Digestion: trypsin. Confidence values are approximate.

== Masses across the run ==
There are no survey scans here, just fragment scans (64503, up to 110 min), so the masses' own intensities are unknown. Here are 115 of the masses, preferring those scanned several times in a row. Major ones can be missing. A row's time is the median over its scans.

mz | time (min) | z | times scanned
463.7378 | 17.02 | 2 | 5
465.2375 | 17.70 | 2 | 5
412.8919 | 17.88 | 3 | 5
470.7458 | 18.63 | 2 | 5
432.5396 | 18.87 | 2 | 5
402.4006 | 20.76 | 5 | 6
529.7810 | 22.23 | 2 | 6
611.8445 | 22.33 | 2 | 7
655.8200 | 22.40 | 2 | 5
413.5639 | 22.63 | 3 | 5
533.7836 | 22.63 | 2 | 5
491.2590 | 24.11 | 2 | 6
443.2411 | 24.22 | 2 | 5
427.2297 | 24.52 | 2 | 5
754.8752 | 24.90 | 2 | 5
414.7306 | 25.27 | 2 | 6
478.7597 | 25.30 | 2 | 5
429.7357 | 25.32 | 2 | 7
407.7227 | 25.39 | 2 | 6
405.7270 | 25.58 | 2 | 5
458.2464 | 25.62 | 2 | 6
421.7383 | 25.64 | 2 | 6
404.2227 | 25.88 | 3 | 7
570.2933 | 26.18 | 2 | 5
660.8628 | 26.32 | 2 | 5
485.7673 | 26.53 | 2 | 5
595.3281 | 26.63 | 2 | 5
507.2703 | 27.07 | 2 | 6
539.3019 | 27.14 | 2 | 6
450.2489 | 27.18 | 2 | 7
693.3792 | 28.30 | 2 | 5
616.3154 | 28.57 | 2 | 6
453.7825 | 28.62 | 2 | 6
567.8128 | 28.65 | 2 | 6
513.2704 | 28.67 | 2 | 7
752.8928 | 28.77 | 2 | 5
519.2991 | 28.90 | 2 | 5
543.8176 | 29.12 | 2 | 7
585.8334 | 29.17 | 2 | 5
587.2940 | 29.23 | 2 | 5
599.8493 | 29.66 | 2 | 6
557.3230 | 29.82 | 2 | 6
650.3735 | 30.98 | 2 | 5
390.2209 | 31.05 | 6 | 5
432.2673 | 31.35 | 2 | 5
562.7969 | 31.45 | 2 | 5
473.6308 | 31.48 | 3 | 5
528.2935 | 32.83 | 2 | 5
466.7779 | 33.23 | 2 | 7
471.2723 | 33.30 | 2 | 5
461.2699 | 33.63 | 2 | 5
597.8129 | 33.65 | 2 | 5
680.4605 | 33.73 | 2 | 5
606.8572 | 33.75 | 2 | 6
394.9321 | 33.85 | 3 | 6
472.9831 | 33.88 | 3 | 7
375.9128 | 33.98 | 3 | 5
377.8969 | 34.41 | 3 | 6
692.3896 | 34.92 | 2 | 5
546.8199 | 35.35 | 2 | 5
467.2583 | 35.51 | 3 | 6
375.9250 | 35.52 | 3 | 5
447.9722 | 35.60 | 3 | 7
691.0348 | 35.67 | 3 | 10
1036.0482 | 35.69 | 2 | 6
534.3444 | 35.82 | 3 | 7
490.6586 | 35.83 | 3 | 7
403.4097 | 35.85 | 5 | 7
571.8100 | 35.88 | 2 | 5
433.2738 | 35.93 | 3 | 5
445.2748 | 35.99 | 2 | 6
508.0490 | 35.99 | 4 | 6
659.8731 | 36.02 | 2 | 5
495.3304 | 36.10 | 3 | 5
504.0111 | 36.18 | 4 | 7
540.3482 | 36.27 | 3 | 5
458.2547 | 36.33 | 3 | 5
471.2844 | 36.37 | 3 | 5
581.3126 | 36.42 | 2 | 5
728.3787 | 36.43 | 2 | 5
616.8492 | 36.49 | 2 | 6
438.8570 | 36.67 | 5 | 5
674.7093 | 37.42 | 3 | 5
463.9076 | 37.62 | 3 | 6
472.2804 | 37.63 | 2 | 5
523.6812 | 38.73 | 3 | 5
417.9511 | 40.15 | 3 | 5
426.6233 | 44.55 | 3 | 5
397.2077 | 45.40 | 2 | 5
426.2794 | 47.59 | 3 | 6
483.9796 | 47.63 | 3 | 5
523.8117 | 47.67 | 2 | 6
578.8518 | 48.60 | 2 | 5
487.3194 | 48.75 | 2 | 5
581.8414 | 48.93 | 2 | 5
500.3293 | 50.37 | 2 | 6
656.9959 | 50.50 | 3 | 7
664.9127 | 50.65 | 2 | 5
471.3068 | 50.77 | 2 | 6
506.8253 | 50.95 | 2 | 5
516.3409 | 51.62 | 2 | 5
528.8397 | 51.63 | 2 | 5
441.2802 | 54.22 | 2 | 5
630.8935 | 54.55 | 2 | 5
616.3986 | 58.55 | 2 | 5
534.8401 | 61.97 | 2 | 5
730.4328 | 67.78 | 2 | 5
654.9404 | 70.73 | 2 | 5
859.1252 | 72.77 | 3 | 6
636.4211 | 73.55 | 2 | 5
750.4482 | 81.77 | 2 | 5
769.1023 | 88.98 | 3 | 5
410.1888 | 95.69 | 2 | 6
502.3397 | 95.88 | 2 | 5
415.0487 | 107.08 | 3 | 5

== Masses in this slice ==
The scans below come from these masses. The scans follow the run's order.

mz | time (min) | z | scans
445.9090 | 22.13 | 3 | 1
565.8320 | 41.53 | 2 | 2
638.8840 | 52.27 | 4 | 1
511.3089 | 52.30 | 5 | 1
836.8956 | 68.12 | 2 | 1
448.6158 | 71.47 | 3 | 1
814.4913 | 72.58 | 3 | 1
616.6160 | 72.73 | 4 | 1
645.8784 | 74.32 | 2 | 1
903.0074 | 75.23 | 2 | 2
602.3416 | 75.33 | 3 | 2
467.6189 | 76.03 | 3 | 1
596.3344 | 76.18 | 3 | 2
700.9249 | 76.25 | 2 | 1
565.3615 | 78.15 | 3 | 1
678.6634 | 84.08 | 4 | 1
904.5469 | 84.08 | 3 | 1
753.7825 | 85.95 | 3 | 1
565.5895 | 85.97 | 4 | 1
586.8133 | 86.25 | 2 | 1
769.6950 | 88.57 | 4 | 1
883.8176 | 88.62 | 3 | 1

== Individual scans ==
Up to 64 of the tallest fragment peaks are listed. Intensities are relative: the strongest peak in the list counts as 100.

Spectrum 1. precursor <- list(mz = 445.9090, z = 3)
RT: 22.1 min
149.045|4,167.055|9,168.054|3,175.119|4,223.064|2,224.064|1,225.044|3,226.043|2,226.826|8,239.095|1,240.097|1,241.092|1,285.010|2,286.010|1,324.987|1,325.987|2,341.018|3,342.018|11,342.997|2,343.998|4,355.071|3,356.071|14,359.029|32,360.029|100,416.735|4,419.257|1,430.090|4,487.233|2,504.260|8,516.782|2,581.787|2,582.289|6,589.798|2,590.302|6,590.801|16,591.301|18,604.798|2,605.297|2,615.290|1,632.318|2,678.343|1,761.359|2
Interpreted peaks:
y1+	175.119
y4+	504.260
y5+	632.318
y6+	761.359
b1+	419.257
b4++	416.735
y4-NH3+	487.233
y5-NH3+	615.290
Leading candidate: [+304.2071]-NREQPMTR (confidence 90%)

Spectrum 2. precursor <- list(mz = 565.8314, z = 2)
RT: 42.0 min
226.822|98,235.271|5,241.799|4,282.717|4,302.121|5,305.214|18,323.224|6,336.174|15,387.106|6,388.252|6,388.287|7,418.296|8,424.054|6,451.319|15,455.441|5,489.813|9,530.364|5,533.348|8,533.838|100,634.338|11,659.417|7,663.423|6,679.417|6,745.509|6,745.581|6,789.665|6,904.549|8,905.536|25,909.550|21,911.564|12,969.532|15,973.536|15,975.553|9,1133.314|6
Interpreted peaks: none
Leading candidate: none found

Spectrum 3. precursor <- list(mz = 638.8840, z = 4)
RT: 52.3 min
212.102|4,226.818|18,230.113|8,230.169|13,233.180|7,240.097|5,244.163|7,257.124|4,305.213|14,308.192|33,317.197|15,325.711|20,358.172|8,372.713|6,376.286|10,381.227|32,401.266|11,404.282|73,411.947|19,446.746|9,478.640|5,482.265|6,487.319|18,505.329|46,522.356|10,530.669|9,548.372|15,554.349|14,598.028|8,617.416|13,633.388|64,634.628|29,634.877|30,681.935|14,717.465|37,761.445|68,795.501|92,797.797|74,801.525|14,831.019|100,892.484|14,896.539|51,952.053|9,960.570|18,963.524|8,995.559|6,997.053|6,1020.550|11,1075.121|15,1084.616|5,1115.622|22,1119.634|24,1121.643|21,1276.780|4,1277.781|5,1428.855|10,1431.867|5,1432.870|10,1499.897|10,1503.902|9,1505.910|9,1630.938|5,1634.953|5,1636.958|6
Interpreted peaks:
y2+	548.372
y4+	801.525
y4++	401.266
y5++	617.416
y5+++	411.947
y6++	681.935
y7+++	478.640
y9++	795.501
y9+++	530.669
y10++	831.019
y10+++	554.349
y11++	896.539
y11+++	598.028
y12++	960.570
y14++	1075.121
b1+	404.282
b2+	505.329
b3+	633.388
b4+	761.445
b5+	892.484
b6+	963.524
b7+	1020.550
y12-NH3++	952.053
b2-H2O+	487.319
a1+	376.286
precursor-NH3++++	634.628
internal-TQ-H2O	212.102
internal-TQ	230.113
internal-QQ	257.124
internal-TQQ	358.172
intact tag	305.213
precursor-NH3++++ isotope	634.877
Leading candidate: [+304.2071]-VTQQMAGVAEK[+304.2071]PRPK[+304.2071] (confidence 99%)

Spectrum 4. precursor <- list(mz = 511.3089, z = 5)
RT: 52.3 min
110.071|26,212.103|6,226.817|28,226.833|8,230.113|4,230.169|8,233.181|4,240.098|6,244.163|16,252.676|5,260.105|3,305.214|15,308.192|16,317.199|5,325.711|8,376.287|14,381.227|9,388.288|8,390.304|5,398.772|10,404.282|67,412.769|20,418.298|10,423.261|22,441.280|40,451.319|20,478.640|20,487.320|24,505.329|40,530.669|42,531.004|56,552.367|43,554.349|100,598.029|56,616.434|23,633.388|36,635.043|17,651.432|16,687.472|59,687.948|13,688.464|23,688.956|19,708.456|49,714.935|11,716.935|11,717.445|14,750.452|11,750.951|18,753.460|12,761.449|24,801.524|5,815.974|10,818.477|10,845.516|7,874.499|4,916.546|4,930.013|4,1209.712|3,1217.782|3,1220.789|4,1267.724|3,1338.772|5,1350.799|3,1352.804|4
Same neutral mass as scan 3, in a different charge state and at about the same time. Shared peaks include that scan's b2+, b3+, b4+, y4+, y7+++, y9+++, y10+++ and y11+++.
Interpreted peaks:
y1+	451.319
y4+	801.524
y7+++	478.640
y9+++	530.669
y10+++	554.349
y11+++	598.029
b1+	404.282
b2+	505.329
b3+	633.388
b4+	761.449
y7-H2O++	708.456
b2-H2O+	487.320
a1+	376.287
internal-TQ-H2O	212.103
internal-TQ	230.113
internal-QM	260.105
intact tag	305.214
y9+++ isotope	531.004
Leading candidate: [+304.2071]-VTQQMAGVAEK[+304.2071]PRPK[+304.2071] (confidence 99%)
Apparently also in the isolation window: [+304.2071]-IVVAHGVTK[+304.2071] [z=3] - y2+ 552.367, b3+ 616.434, y3+ 651.432, b4+ 687.472, y5+ 845.516, y6+ 916.546

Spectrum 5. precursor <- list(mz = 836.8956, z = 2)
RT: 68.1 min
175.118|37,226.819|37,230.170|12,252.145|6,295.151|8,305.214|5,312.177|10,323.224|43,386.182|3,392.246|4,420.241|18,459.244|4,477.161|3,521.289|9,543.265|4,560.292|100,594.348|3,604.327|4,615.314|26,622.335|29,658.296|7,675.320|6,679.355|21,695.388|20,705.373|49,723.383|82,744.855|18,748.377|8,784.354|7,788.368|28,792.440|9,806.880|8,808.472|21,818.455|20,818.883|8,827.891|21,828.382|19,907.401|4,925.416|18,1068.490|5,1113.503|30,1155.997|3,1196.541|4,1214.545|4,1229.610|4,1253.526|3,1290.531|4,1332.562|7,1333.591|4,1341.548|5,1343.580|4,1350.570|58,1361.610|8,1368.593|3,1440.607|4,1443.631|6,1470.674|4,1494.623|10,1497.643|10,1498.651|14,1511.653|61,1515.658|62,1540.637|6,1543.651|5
Interpreted peaks:
y1+	175.118
y2+	312.177
y3+	459.244
y4+	560.292
y5+	675.320
y7+	925.416
b5+	748.377
b8+	1113.503
b9+	1214.545
b10+	1361.610
y2-NH3+	295.151
y4-NH3+	543.265
y5-NH3+	658.296
y7-H2O+	907.401
y11-H2O+	1253.526
b9-H2O+	1196.541
precursor-H2O++	827.891
precursor-NH3++	828.382
internal-TFH	386.182
intact tag	305.214
Leading candidate: [+304.2071]-PSGSDSYDTFHR (confidence 99%)

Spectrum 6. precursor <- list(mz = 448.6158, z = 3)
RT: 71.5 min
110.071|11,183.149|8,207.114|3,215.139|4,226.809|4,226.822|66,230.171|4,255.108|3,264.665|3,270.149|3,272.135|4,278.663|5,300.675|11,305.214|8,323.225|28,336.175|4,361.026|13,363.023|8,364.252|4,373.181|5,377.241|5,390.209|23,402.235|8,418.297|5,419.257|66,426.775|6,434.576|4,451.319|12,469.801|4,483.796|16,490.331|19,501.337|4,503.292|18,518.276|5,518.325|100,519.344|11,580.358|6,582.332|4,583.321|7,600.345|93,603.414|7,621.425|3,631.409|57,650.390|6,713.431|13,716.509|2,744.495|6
Interpreted peaks:
y3+	390.209
y4+	503.292
y5+	600.345
y5++	300.675
y6+	713.431
b1+	419.257
b2+	518.325
b3+	631.409
b4+	744.495
y2-NH3+	272.135
y3-NH3+	373.181
y5-H2O+	582.332
y5-NH3+	583.321
a2+	490.331
a3+	603.414
internal-LT	215.139
intact tag	305.214
Leading candidate: [+304.2071]-NVLLPLTNR (confidence 99%)

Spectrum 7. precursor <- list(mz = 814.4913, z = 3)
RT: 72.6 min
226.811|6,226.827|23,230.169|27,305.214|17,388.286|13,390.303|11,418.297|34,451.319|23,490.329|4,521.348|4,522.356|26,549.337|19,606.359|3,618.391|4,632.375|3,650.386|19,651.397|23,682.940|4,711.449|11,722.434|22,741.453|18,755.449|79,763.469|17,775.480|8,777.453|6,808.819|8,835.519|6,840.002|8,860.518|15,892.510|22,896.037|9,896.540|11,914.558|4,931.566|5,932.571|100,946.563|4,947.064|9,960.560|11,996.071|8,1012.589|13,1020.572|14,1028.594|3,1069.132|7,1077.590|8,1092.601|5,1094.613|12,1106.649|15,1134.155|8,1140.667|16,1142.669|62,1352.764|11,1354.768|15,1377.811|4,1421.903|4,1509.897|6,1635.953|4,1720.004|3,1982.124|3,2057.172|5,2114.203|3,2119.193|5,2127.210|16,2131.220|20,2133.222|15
Interpreted peaks:
y1+	451.319
y2+	522.356
y3+	651.397
y4+	722.434
y5+	835.519
y6+	932.571
y7++	682.940
y8+	1421.903
y8++	711.449
y9++	775.480
y10++	840.002
y11++	896.540
y12++	947.064
y13++	1012.589
b1+	418.297
b2+	549.337
b3+	650.386
b4+	763.469
b5+	892.510
b6+	1020.572
b7+	1077.590
b8+	1509.897
b8++	755.449
b10++	860.518
b11++	896.037
b12++	960.560
b13++	996.071
y6-H2O+	914.558
b3-H2O+	632.375
a1+	390.303
a2+	521.348
precursor-NH3+++	808.819
internal-GK[+304.2071]	490.329
internal-QGK[+304.2071]	618.391
intact tag	305.214
Leading candidate: [+304.2071]-LMTLEQGK[+304.2071]PLAEAK[+304.2071] (confidence 99%)

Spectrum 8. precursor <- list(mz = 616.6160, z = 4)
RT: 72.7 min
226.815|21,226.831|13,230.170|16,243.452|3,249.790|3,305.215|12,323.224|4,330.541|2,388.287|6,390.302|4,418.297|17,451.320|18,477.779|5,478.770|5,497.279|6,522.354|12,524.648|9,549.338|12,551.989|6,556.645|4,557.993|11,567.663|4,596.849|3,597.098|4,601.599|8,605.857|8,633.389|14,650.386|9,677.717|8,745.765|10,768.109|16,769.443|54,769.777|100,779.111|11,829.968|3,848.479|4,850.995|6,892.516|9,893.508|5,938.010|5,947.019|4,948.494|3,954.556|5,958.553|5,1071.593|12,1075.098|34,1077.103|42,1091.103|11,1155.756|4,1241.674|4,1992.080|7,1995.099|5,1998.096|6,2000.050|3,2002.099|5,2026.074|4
Against scan 7, this peptide measures about 21.98 Da heavier. Recurring here: that scan's b1+, b2+, b3+, b5+, y1+ and y2+. Moved by the same mass, divided by the ion's charge: scan 7's y6+ to 954.556, y10++ to 850.995.
Interpreted peaks:
y1+	451.320
y2+	522.354
y6+	954.556
y6++	477.779
y9+++	524.648
y10++	850.995
y10+++	567.663
b1+	418.297
b2+	549.338
b3+	650.386
b5+	892.516
b13-H2O+	1995.099
a1+	390.302
intact tag	305.215
Leading candidate: [+304.2071]-LMTLEQGK[+304.2071]PLAEAK[+304.2071] and a sodium ion in place of a proton (+21.982 Da), position not fixed by the fragments (confidence 90%)

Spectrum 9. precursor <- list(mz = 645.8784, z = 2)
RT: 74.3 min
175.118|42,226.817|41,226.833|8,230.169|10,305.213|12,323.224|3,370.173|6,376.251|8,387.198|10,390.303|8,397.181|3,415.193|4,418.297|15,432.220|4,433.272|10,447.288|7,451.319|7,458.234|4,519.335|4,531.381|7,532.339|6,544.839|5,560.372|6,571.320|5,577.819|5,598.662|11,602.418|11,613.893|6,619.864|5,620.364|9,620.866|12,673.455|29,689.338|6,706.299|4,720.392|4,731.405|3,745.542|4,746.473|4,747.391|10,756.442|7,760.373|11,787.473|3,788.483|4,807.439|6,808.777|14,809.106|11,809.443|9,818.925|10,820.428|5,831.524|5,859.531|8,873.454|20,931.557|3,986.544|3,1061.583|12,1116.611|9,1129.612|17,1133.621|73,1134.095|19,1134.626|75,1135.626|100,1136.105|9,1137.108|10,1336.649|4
Interpreted peaks:
y1+	175.118
y3+	432.220
y5+	689.338
y6+	760.373
y7+	873.454
b1+	418.297
b2+	531.381
b3+	602.418
b4+	673.455
b5+	859.531
y3-NH3+	415.193
a1+	390.303
intact tag	305.213
Leading candidate: [+304.2071]-LLAAWQER (confidence 99%)

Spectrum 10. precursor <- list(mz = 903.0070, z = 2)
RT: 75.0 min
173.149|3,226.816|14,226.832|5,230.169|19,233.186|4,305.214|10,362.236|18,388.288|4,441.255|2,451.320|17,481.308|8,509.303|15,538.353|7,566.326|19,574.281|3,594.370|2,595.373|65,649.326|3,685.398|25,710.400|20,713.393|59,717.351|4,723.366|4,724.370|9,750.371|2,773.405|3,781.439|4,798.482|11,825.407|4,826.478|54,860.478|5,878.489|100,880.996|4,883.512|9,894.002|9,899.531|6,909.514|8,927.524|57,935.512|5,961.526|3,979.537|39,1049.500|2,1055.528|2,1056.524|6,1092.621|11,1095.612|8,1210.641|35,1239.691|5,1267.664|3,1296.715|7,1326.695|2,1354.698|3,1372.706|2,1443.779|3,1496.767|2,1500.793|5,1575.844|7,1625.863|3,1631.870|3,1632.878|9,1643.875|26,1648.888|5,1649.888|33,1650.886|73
Interpreted peaks:
y1+	451.320
y2+	538.353
y3+	595.373
y4+	710.400
y5+	781.439
y6+	878.489
y7+	979.537
y8+	1092.621
y9+	1239.691
y10+	1296.715
y11+	1443.779
b1+	362.236
b2+	509.303
b3+	566.326
b4+	713.393
b5+	826.478
b6+	927.524
b8+	1095.612
b9+	1210.641
b10+	1267.664
b11+	1354.698
y6-H2O+	860.478
y7-H2O+	961.526
b6-H2O+	909.514
a2+	481.308
a4+	685.398
a5+	798.482
a6+	899.531
a11+	1326.695
precursor-H2O++	894.002
intact tag	305.214
Leading candidate: [+304.2071]-GFGFITPADGSK[+304.2071] (confidence 99%)

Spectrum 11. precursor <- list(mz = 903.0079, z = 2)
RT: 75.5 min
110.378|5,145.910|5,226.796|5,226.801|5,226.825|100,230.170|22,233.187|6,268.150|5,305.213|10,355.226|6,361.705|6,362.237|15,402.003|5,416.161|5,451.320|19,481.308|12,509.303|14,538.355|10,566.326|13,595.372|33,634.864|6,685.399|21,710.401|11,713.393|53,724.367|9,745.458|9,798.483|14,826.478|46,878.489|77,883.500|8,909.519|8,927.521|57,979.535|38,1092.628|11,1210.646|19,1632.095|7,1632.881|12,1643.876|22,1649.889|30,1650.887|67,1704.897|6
Same precursor as scan 10. The peaks in common include scan 10's b9+, y1+, y2+, y3+, y4+, y6+, y7+ and y8+.
Interpreted peaks:
y1+	451.320
y2+	538.355
y3+	595.372
y4+	710.401
y6+	878.489
y7+	979.535
y8+	1092.628
b1+	362.237
b2+	509.303
b3+	566.326
b4+	713.393
b5+	826.478
b6+	927.521
b9+	1210.646
b6-H2O+	909.519
a2+	481.308
a4+	685.399
a5+	798.483
intact tag	305.213
Leading candidate: [+304.2071]-GFGFITPADGSK[+304.2071] (confidence 99%)

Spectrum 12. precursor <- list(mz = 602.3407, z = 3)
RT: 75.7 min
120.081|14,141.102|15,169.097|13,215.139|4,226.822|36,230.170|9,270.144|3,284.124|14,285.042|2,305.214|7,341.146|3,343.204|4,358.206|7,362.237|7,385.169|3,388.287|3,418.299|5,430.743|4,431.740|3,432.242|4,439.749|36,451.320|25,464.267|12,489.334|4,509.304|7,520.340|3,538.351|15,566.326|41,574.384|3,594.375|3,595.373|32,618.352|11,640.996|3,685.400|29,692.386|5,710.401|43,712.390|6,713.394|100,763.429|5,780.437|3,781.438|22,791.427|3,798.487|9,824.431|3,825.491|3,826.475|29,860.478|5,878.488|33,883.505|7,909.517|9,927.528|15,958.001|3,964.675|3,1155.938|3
The same neutral mass as scan 10, at another charge. The peaks in common include scan 10's b5+, b6+, y1+, y2+, y3+, y4+, y5+ and y6+.
Interpreted peaks:
y1+	451.320
y2+	538.351
y3+	595.373
y4+	710.401
y5+	781.438
y6+	878.488
y6++	439.749
b1+	362.237
b2+	509.304
b3+	566.326
b4+	713.394
b5+	826.475
b6+	927.528
y2-H2O+	520.340
y4-H2O+	692.386
y5-H2O+	763.429
y6-H2O+	860.478
y6-H2O++	430.743
b6-H2O+	909.517
a4+	685.400
a5+	798.487
internal-PA-CO	141.102
internal-PA	169.097
internal-IT	215.139
internal-TPA	270.144
internal-PAD	284.124
internal-PADG	341.146
internal-TPAD	385.169
imm. F	120.081
intact tag	305.214
Leading candidate: [+304.2071]-GFGFITPADGSK[+304.2071] (confidence 99%)

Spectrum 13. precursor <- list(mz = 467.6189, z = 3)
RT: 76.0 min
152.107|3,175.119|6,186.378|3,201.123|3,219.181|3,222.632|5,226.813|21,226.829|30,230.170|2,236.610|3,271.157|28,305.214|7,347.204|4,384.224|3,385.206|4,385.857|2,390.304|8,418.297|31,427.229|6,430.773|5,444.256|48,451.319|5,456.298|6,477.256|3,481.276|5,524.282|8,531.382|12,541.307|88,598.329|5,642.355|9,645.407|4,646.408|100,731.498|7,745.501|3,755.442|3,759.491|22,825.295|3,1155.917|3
Interpreted peaks:
y1+	175.119
y3+	347.204
y4+	444.256
y4++	222.632
y5+	541.307
y5++	271.157
y6+	642.355
y7+	755.442
b1+	418.297
b2+	531.382
b3+	646.408
b4+	759.491
y4-NH3+	427.229
y5-NH3+	524.282
a1+	390.304
a4+	731.498
intact tag	305.214
Leading candidate: [+304.2071]-LLDLTPPTAR (confidence 99%)

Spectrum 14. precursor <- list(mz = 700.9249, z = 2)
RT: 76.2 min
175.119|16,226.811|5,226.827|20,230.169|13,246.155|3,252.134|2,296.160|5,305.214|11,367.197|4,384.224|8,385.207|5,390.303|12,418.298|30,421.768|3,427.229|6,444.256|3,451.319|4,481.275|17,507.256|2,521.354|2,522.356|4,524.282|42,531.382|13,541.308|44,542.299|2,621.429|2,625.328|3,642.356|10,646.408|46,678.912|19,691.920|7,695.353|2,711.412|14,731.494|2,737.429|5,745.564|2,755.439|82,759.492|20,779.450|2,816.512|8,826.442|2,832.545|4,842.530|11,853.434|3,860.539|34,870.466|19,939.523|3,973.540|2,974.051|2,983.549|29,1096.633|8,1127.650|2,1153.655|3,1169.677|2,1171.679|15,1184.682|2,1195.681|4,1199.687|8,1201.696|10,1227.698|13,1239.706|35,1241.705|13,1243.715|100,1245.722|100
The same neutral mass as scan 13, in a different charge state and at about the same time. The peaks in common include scan 13's b2+, b3+, b4+, y1+, y4+, y5+, y6+ and y7+.
Interpreted peaks:
y1+	175.119
y2+	246.155
y4+	444.256
y5+	541.308
y6+	642.356
y7+	755.439
y8+	870.466
y9+	983.549
b1+	418.298
b2+	531.382
b3+	646.408
b4+	759.492
b5+	860.539
y4-NH3+	427.229
y5-NH3+	524.282
y6-NH3+	625.328
y7-H2O+	737.429
y8-NH3+	853.434
b5-H2O+	842.530
a1+	390.303
a4+	731.494
a5+	832.545
precursor-H2O++	691.920
internal-TPP	296.160
internal-PPTA	367.197
intact tag	305.214
Leading candidate: [+304.2071]-LLDLTPPTAR (confidence 99%)

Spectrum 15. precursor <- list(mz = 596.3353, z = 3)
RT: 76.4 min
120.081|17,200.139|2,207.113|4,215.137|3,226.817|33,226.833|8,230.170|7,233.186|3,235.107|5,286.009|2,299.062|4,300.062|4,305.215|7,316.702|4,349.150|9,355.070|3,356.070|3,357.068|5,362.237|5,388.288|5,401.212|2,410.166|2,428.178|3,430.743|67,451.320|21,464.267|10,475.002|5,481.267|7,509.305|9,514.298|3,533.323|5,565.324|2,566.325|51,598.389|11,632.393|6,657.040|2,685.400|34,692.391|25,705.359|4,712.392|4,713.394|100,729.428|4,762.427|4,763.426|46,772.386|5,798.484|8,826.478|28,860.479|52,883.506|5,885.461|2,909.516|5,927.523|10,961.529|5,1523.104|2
Compared with scan 10, the neutral mass is about 18.02 Da lighter. Shared peaks include that scan's b1+, b2+, b3+, b4+, b5+, b6+ and y1+. Moved by the same mass: scan 10's y4+ to 692.391, y5+ to 763.426, y6+ to 860.479, y7+ to 961.529.
Interpreted peaks:
y1+	451.320
y4+	692.391
y5+	763.426
y6+	860.479
y6++	430.743
y7+	961.529
y7++	481.267
b1+	362.237
b2+	509.305
b3+	566.325
b4+	713.394
b5+	826.478
b6+	927.523
b6-H2O+	909.516
a4+	685.400
a5+	798.484
internal-IT	215.137
internal-PAD[-18.0106]GS	410.166
imm. F	120.081
intact tag	305.215
Leading candidate: [+304.2071]-GFGFITPAD[-18.0106]GSK[+304.2071] (confidence 60%) / [+304.2071]-GFGFITPADGS[-18.0106]K[+304.2071] (confidence 30%)
Same sequence; the site is what is uncertain.

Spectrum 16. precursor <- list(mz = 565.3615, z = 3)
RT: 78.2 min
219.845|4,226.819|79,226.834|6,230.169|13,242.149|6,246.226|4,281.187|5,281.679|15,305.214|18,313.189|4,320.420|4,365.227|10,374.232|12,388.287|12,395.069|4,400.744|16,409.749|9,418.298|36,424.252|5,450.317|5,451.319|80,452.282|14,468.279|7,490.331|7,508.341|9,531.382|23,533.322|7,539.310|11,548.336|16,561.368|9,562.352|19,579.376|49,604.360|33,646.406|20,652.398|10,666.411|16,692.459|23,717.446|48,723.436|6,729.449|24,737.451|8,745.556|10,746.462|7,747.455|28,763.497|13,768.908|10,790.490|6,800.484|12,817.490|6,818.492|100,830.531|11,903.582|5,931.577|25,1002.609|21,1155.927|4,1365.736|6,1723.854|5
Interpreted peaks:
y1+	451.319
y2+	579.376
y3+	692.459
y4+	763.497
b1+	418.298
b2+	531.382
b3+	646.406
b4+	747.455
b5+	818.492
b6+	931.577
b7+	1002.609
y2-H2O+	561.368
y2-NH3+	562.352
y2-NH3++	281.679
b4-H2O+	729.449
b5-H2O+	800.484
a6+	903.582
internal-LQ	242.149
internal-ALQ	313.189
intact tag	305.214
Leading candidate: [+304.2071]-ILN[+0.9840]TALALQK[+304.2071] (confidence 99%)

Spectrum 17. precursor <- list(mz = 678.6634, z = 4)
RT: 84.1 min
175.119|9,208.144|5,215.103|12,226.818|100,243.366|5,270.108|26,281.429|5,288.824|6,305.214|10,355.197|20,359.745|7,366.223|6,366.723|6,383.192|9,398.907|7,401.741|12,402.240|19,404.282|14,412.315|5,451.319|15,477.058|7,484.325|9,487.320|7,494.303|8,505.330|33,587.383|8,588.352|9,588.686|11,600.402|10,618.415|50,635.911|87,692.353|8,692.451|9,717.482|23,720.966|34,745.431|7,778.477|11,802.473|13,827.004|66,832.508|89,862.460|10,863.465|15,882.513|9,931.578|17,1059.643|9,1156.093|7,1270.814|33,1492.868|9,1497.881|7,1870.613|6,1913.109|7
Interpreted peaks:
y1+	175.119
y4+	484.325
y8++	587.383
y9+	1270.814
y9++	635.911
y10++	692.451
y11++	720.966
y12++	778.477
y13++	827.004
b1+	404.282
b2+	505.330
b3+	618.415
b4+	717.482
b5+	832.508
b6+	931.578
b7+	1059.643
y14-NH3++	882.513
b2-H2O+	487.320
b3-H2O+	600.402
internal-VD	215.103
internal-PDG	270.108
internal-PGLS	355.197
internal-PDGL	383.192
intact tag	305.214
Leading candidate: [+304.2071]-VTIVDVQPDGLPGLSK[+304.2071]PLVR (confidence 99%)

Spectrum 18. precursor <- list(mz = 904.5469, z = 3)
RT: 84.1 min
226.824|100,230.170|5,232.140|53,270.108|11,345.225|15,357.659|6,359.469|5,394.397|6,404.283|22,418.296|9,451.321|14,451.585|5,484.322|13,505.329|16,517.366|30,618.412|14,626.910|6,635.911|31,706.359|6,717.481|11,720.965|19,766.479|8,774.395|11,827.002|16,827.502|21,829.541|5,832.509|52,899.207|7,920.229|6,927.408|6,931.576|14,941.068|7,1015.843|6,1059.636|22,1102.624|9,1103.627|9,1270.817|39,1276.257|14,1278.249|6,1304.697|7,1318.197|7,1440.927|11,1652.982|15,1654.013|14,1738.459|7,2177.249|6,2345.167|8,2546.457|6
The same neutral mass as scan 17, at another charge and at about the same time. The peaks in common include that scan's b5+, b6+, b7+, y4+, y9+, y9++, y11++ and y13++.
Interpreted peaks:
y4+	484.322
y9+	1270.817
y9++	635.911
y11+	1440.927
y11++	720.965
y13+	1652.982
y13++	827.002
b1+	404.283
b2+	505.329
b3+	618.412
b4+	717.481
b5+	832.509
b6+	931.576
b7+	1059.636
y9-H2O++	626.910
internal-PDG	270.108
y13++ isotope	827.502
Leading candidate: [+304.2071]-VTIVDVQPDGLPGLSK[+304.2071]PLVR (confidence 99%)

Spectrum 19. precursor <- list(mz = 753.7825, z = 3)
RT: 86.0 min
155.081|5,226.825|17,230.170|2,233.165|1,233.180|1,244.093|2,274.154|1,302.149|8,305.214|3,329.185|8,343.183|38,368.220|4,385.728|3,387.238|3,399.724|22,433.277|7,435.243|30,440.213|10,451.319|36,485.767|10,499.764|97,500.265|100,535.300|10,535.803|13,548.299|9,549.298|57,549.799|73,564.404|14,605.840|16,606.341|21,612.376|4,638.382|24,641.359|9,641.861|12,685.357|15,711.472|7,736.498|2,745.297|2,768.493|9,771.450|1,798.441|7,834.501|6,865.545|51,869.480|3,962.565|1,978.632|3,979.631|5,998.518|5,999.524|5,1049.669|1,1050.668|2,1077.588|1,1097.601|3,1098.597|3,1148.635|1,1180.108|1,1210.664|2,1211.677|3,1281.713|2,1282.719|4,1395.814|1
Interpreted peaks:
y1+	451.319
y2+	564.404
y3+	711.472
y4+	768.493
y5+	865.545
y5++	433.277
y6+	978.632
y7+	1049.669
b2+	548.299
b3+	685.357
b3++	343.183
b4+	798.441
b4++	399.724
b5+	869.480
b5++	435.243
b6+	998.518
b6++	499.764
b7++	549.298
b8+	1210.664
b8++	605.840
b9+	1281.713
b9++	641.359
internal-PG	155.081
internal-PGF	302.149
intact tag	305.214
b6++ isotope	500.265
b7++ isotope	549.799
b8++ isotope	606.341
b9++ isotope	641.861
b6+ isotope	999.524
b8+ isotope	1211.677
Leading candidate: [+304.2071]-NEHIAEVLALPGFIK[+304.2071] (confidence 99%)

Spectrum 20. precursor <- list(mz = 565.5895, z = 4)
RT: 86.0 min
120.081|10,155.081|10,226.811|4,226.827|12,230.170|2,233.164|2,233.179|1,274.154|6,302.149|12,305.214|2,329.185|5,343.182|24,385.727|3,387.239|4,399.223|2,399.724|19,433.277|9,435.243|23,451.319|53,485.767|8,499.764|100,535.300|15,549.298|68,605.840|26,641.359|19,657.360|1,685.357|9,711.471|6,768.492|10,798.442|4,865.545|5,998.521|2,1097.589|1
The same neutral mass as scan 19, at another charge and at about the same time. The peaks in common include that scan's b7++, b8++, b9++, y1+, y3+, y4+, y5+ and y5++.
Interpreted peaks:
y1+	451.319
y3+	711.471
y4+	768.492
y5+	865.545
y5++	433.277
b3+	685.357
b3++	343.182
b4+	798.442
b4++	399.724
b5++	435.243
b6+	998.521
b6++	499.764
b7+	1097.589
b7++	549.298
b8++	605.840
b9++	641.359
a3+	657.360
internal-PG	155.081
internal-PGF	302.149
imm. F	120.081
intact tag	305.214
Leading candidate: [+304.2071]-NEHIAEVLALPGFIK[+304.2071] (confidence 99%)

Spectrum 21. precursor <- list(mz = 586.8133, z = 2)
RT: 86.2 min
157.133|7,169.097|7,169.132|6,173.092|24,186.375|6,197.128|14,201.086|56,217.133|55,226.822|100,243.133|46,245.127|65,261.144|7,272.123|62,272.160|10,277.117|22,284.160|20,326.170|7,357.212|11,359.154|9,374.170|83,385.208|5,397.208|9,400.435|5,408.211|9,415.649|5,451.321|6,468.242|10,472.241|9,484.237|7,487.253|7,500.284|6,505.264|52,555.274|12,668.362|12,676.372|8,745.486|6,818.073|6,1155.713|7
Interpreted peaks:
y2+	261.144
y3+	408.211
y4+	505.264
b2+	201.086
b3+	272.123
b4+	385.208
b5+	472.241
b7+	668.362
y2-H2O+	243.133
y4-H2O+	487.253
a2+	173.092
a4+	357.212
internal-AIS	272.160
internal-SPV	284.160
internal-PFE	374.170
Leading candidate: AEAISPVPFEI (confidence 99%)

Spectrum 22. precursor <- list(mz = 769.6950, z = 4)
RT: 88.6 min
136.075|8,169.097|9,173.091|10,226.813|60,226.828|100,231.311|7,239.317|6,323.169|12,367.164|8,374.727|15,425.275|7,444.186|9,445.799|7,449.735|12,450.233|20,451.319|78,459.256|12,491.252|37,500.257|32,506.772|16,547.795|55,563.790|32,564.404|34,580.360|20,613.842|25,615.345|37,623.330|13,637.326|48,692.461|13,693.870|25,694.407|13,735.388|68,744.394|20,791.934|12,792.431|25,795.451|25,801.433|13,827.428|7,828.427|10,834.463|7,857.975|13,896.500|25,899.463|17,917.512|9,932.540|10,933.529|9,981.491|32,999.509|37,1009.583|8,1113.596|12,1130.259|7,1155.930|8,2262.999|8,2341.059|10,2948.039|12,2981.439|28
Interpreted peaks:
y1+	451.319
y2+	564.404
y3+	692.461
b6++	450.233
b7++	506.772
b8++	563.790
b9++	637.326
b10++	693.870
b11++	744.394
b11-H2O++	735.388
b12-H2O++	791.934
internal-TILP	425.275
b12-H2O++ isotope	792.431
Leading candidate: [+304.2071]-AAAHEDINFITILPAATASGLQLK[+304.2071] selected as M+2 (confidence 90%)

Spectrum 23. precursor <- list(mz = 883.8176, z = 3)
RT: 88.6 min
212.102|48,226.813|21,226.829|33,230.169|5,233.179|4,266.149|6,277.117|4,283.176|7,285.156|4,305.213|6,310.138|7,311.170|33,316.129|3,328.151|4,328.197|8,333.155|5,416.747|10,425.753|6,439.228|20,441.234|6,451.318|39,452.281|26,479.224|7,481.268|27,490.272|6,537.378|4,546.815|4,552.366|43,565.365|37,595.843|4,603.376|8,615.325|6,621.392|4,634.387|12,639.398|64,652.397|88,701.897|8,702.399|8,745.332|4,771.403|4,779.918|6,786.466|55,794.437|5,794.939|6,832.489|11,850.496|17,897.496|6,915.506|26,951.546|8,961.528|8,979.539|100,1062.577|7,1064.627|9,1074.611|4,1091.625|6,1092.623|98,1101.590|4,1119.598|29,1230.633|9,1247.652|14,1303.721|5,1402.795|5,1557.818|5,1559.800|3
Interpreted peaks:
y1+	451.318
y2+	552.366
y3+	639.398
y4+	786.466
y5+	915.506
y6+	1062.577
y7+	1119.598
y8+	1247.652
y11+	1557.818
b1+	452.281
b2+	565.365
b3+	652.397
b5+	850.496
b6+	979.539
b7+	1092.623
b9+	1303.721
b10+	1402.795
y3-H2O+	621.392
y5-H2O+	897.496
y7-H2O+	1101.590
y8-NH3+	1230.633
y8-H2O++	615.325
b3-H2O+	634.387
b5-H2O+	832.489
b6-H2O+	961.528
b7-H2O+	1074.611
a6+	951.546
a7+	1064.627
internal-PN	212.102
internal-FE	277.117
internal-VQG	285.156
internal-PTE-H2O	310.138
internal-PNV	311.170
internal-PTE	328.151
internal-QGF	333.155
internal-PNVQ	439.228
internal-PTEL	441.234
intact tag	305.213
Leading candidate: [+304.2071]-FLSPTELPNVQGFEFSTK[+304.2071] (confidence 99%)

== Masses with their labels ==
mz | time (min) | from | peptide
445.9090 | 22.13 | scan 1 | [+304.2071]-NREQPMTR
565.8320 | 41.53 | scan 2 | unknown
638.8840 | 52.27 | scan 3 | [+304.2071]-VTQQMAGVAEK[+304.2071]PRPK[+304.2071]
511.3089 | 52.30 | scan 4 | [+304.2071]-VTQQMAGVAEK[+304.2071]PRPK[+304.2071]
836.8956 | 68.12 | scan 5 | [+304.2071]-PSGSDSYDTFHR
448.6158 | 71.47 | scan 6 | [+304.2071]-NVLLPLTNR
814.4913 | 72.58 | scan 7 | [+304.2071]-LMTLEQGK[+304.2071]PLAEAK[+304.2071]
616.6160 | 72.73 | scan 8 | [+304.2071]-LMTLEQGK[+304.2071]PLAEAK[+304.2071] + a sodium ion in place of a proton (+21.982 Da) (site open)
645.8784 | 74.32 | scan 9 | [+304.2071]-LLAAWQER
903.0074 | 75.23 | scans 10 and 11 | [+304.2071]-GFGFITPADGSK[+304.2071]
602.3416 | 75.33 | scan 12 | [+304.2071]-GFGFITPADGSK[+304.2071]
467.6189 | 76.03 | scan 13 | [+304.2071]-LLDLTPPTAR
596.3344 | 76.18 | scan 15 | [+304.2071]-GFGFITPAD[-18.0106]GSK[+304.2071] (site uncertain)
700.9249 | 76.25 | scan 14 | [+304.2071]-LLDLTPPTAR
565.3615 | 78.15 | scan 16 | [+304.2071]-ILN[+0.9840]TALALQK[+304.2071]
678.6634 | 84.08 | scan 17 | [+304.2071]-VTIVDVQPDGLPGLSK[+304.2071]PLVR
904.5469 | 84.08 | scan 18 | [+304.2071]-VTIVDVQPDGLPGLSK[+304.2071]PLVR
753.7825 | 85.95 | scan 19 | [+304.2071]-NEHIAEVLALPGFIK[+304.2071]
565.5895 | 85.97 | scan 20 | [+304.2071]-NEHIAEVLALPGFIK[+304.2071]
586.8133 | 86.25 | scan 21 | AEAISPVPFEI
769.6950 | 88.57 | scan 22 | [+304.2071]-AAAHEDINFITILPAATASGLQLK[+304.2071] selected as M+2
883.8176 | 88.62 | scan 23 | [+304.2071]-FLSPTELPNVQGFEFSTK[+304.2071]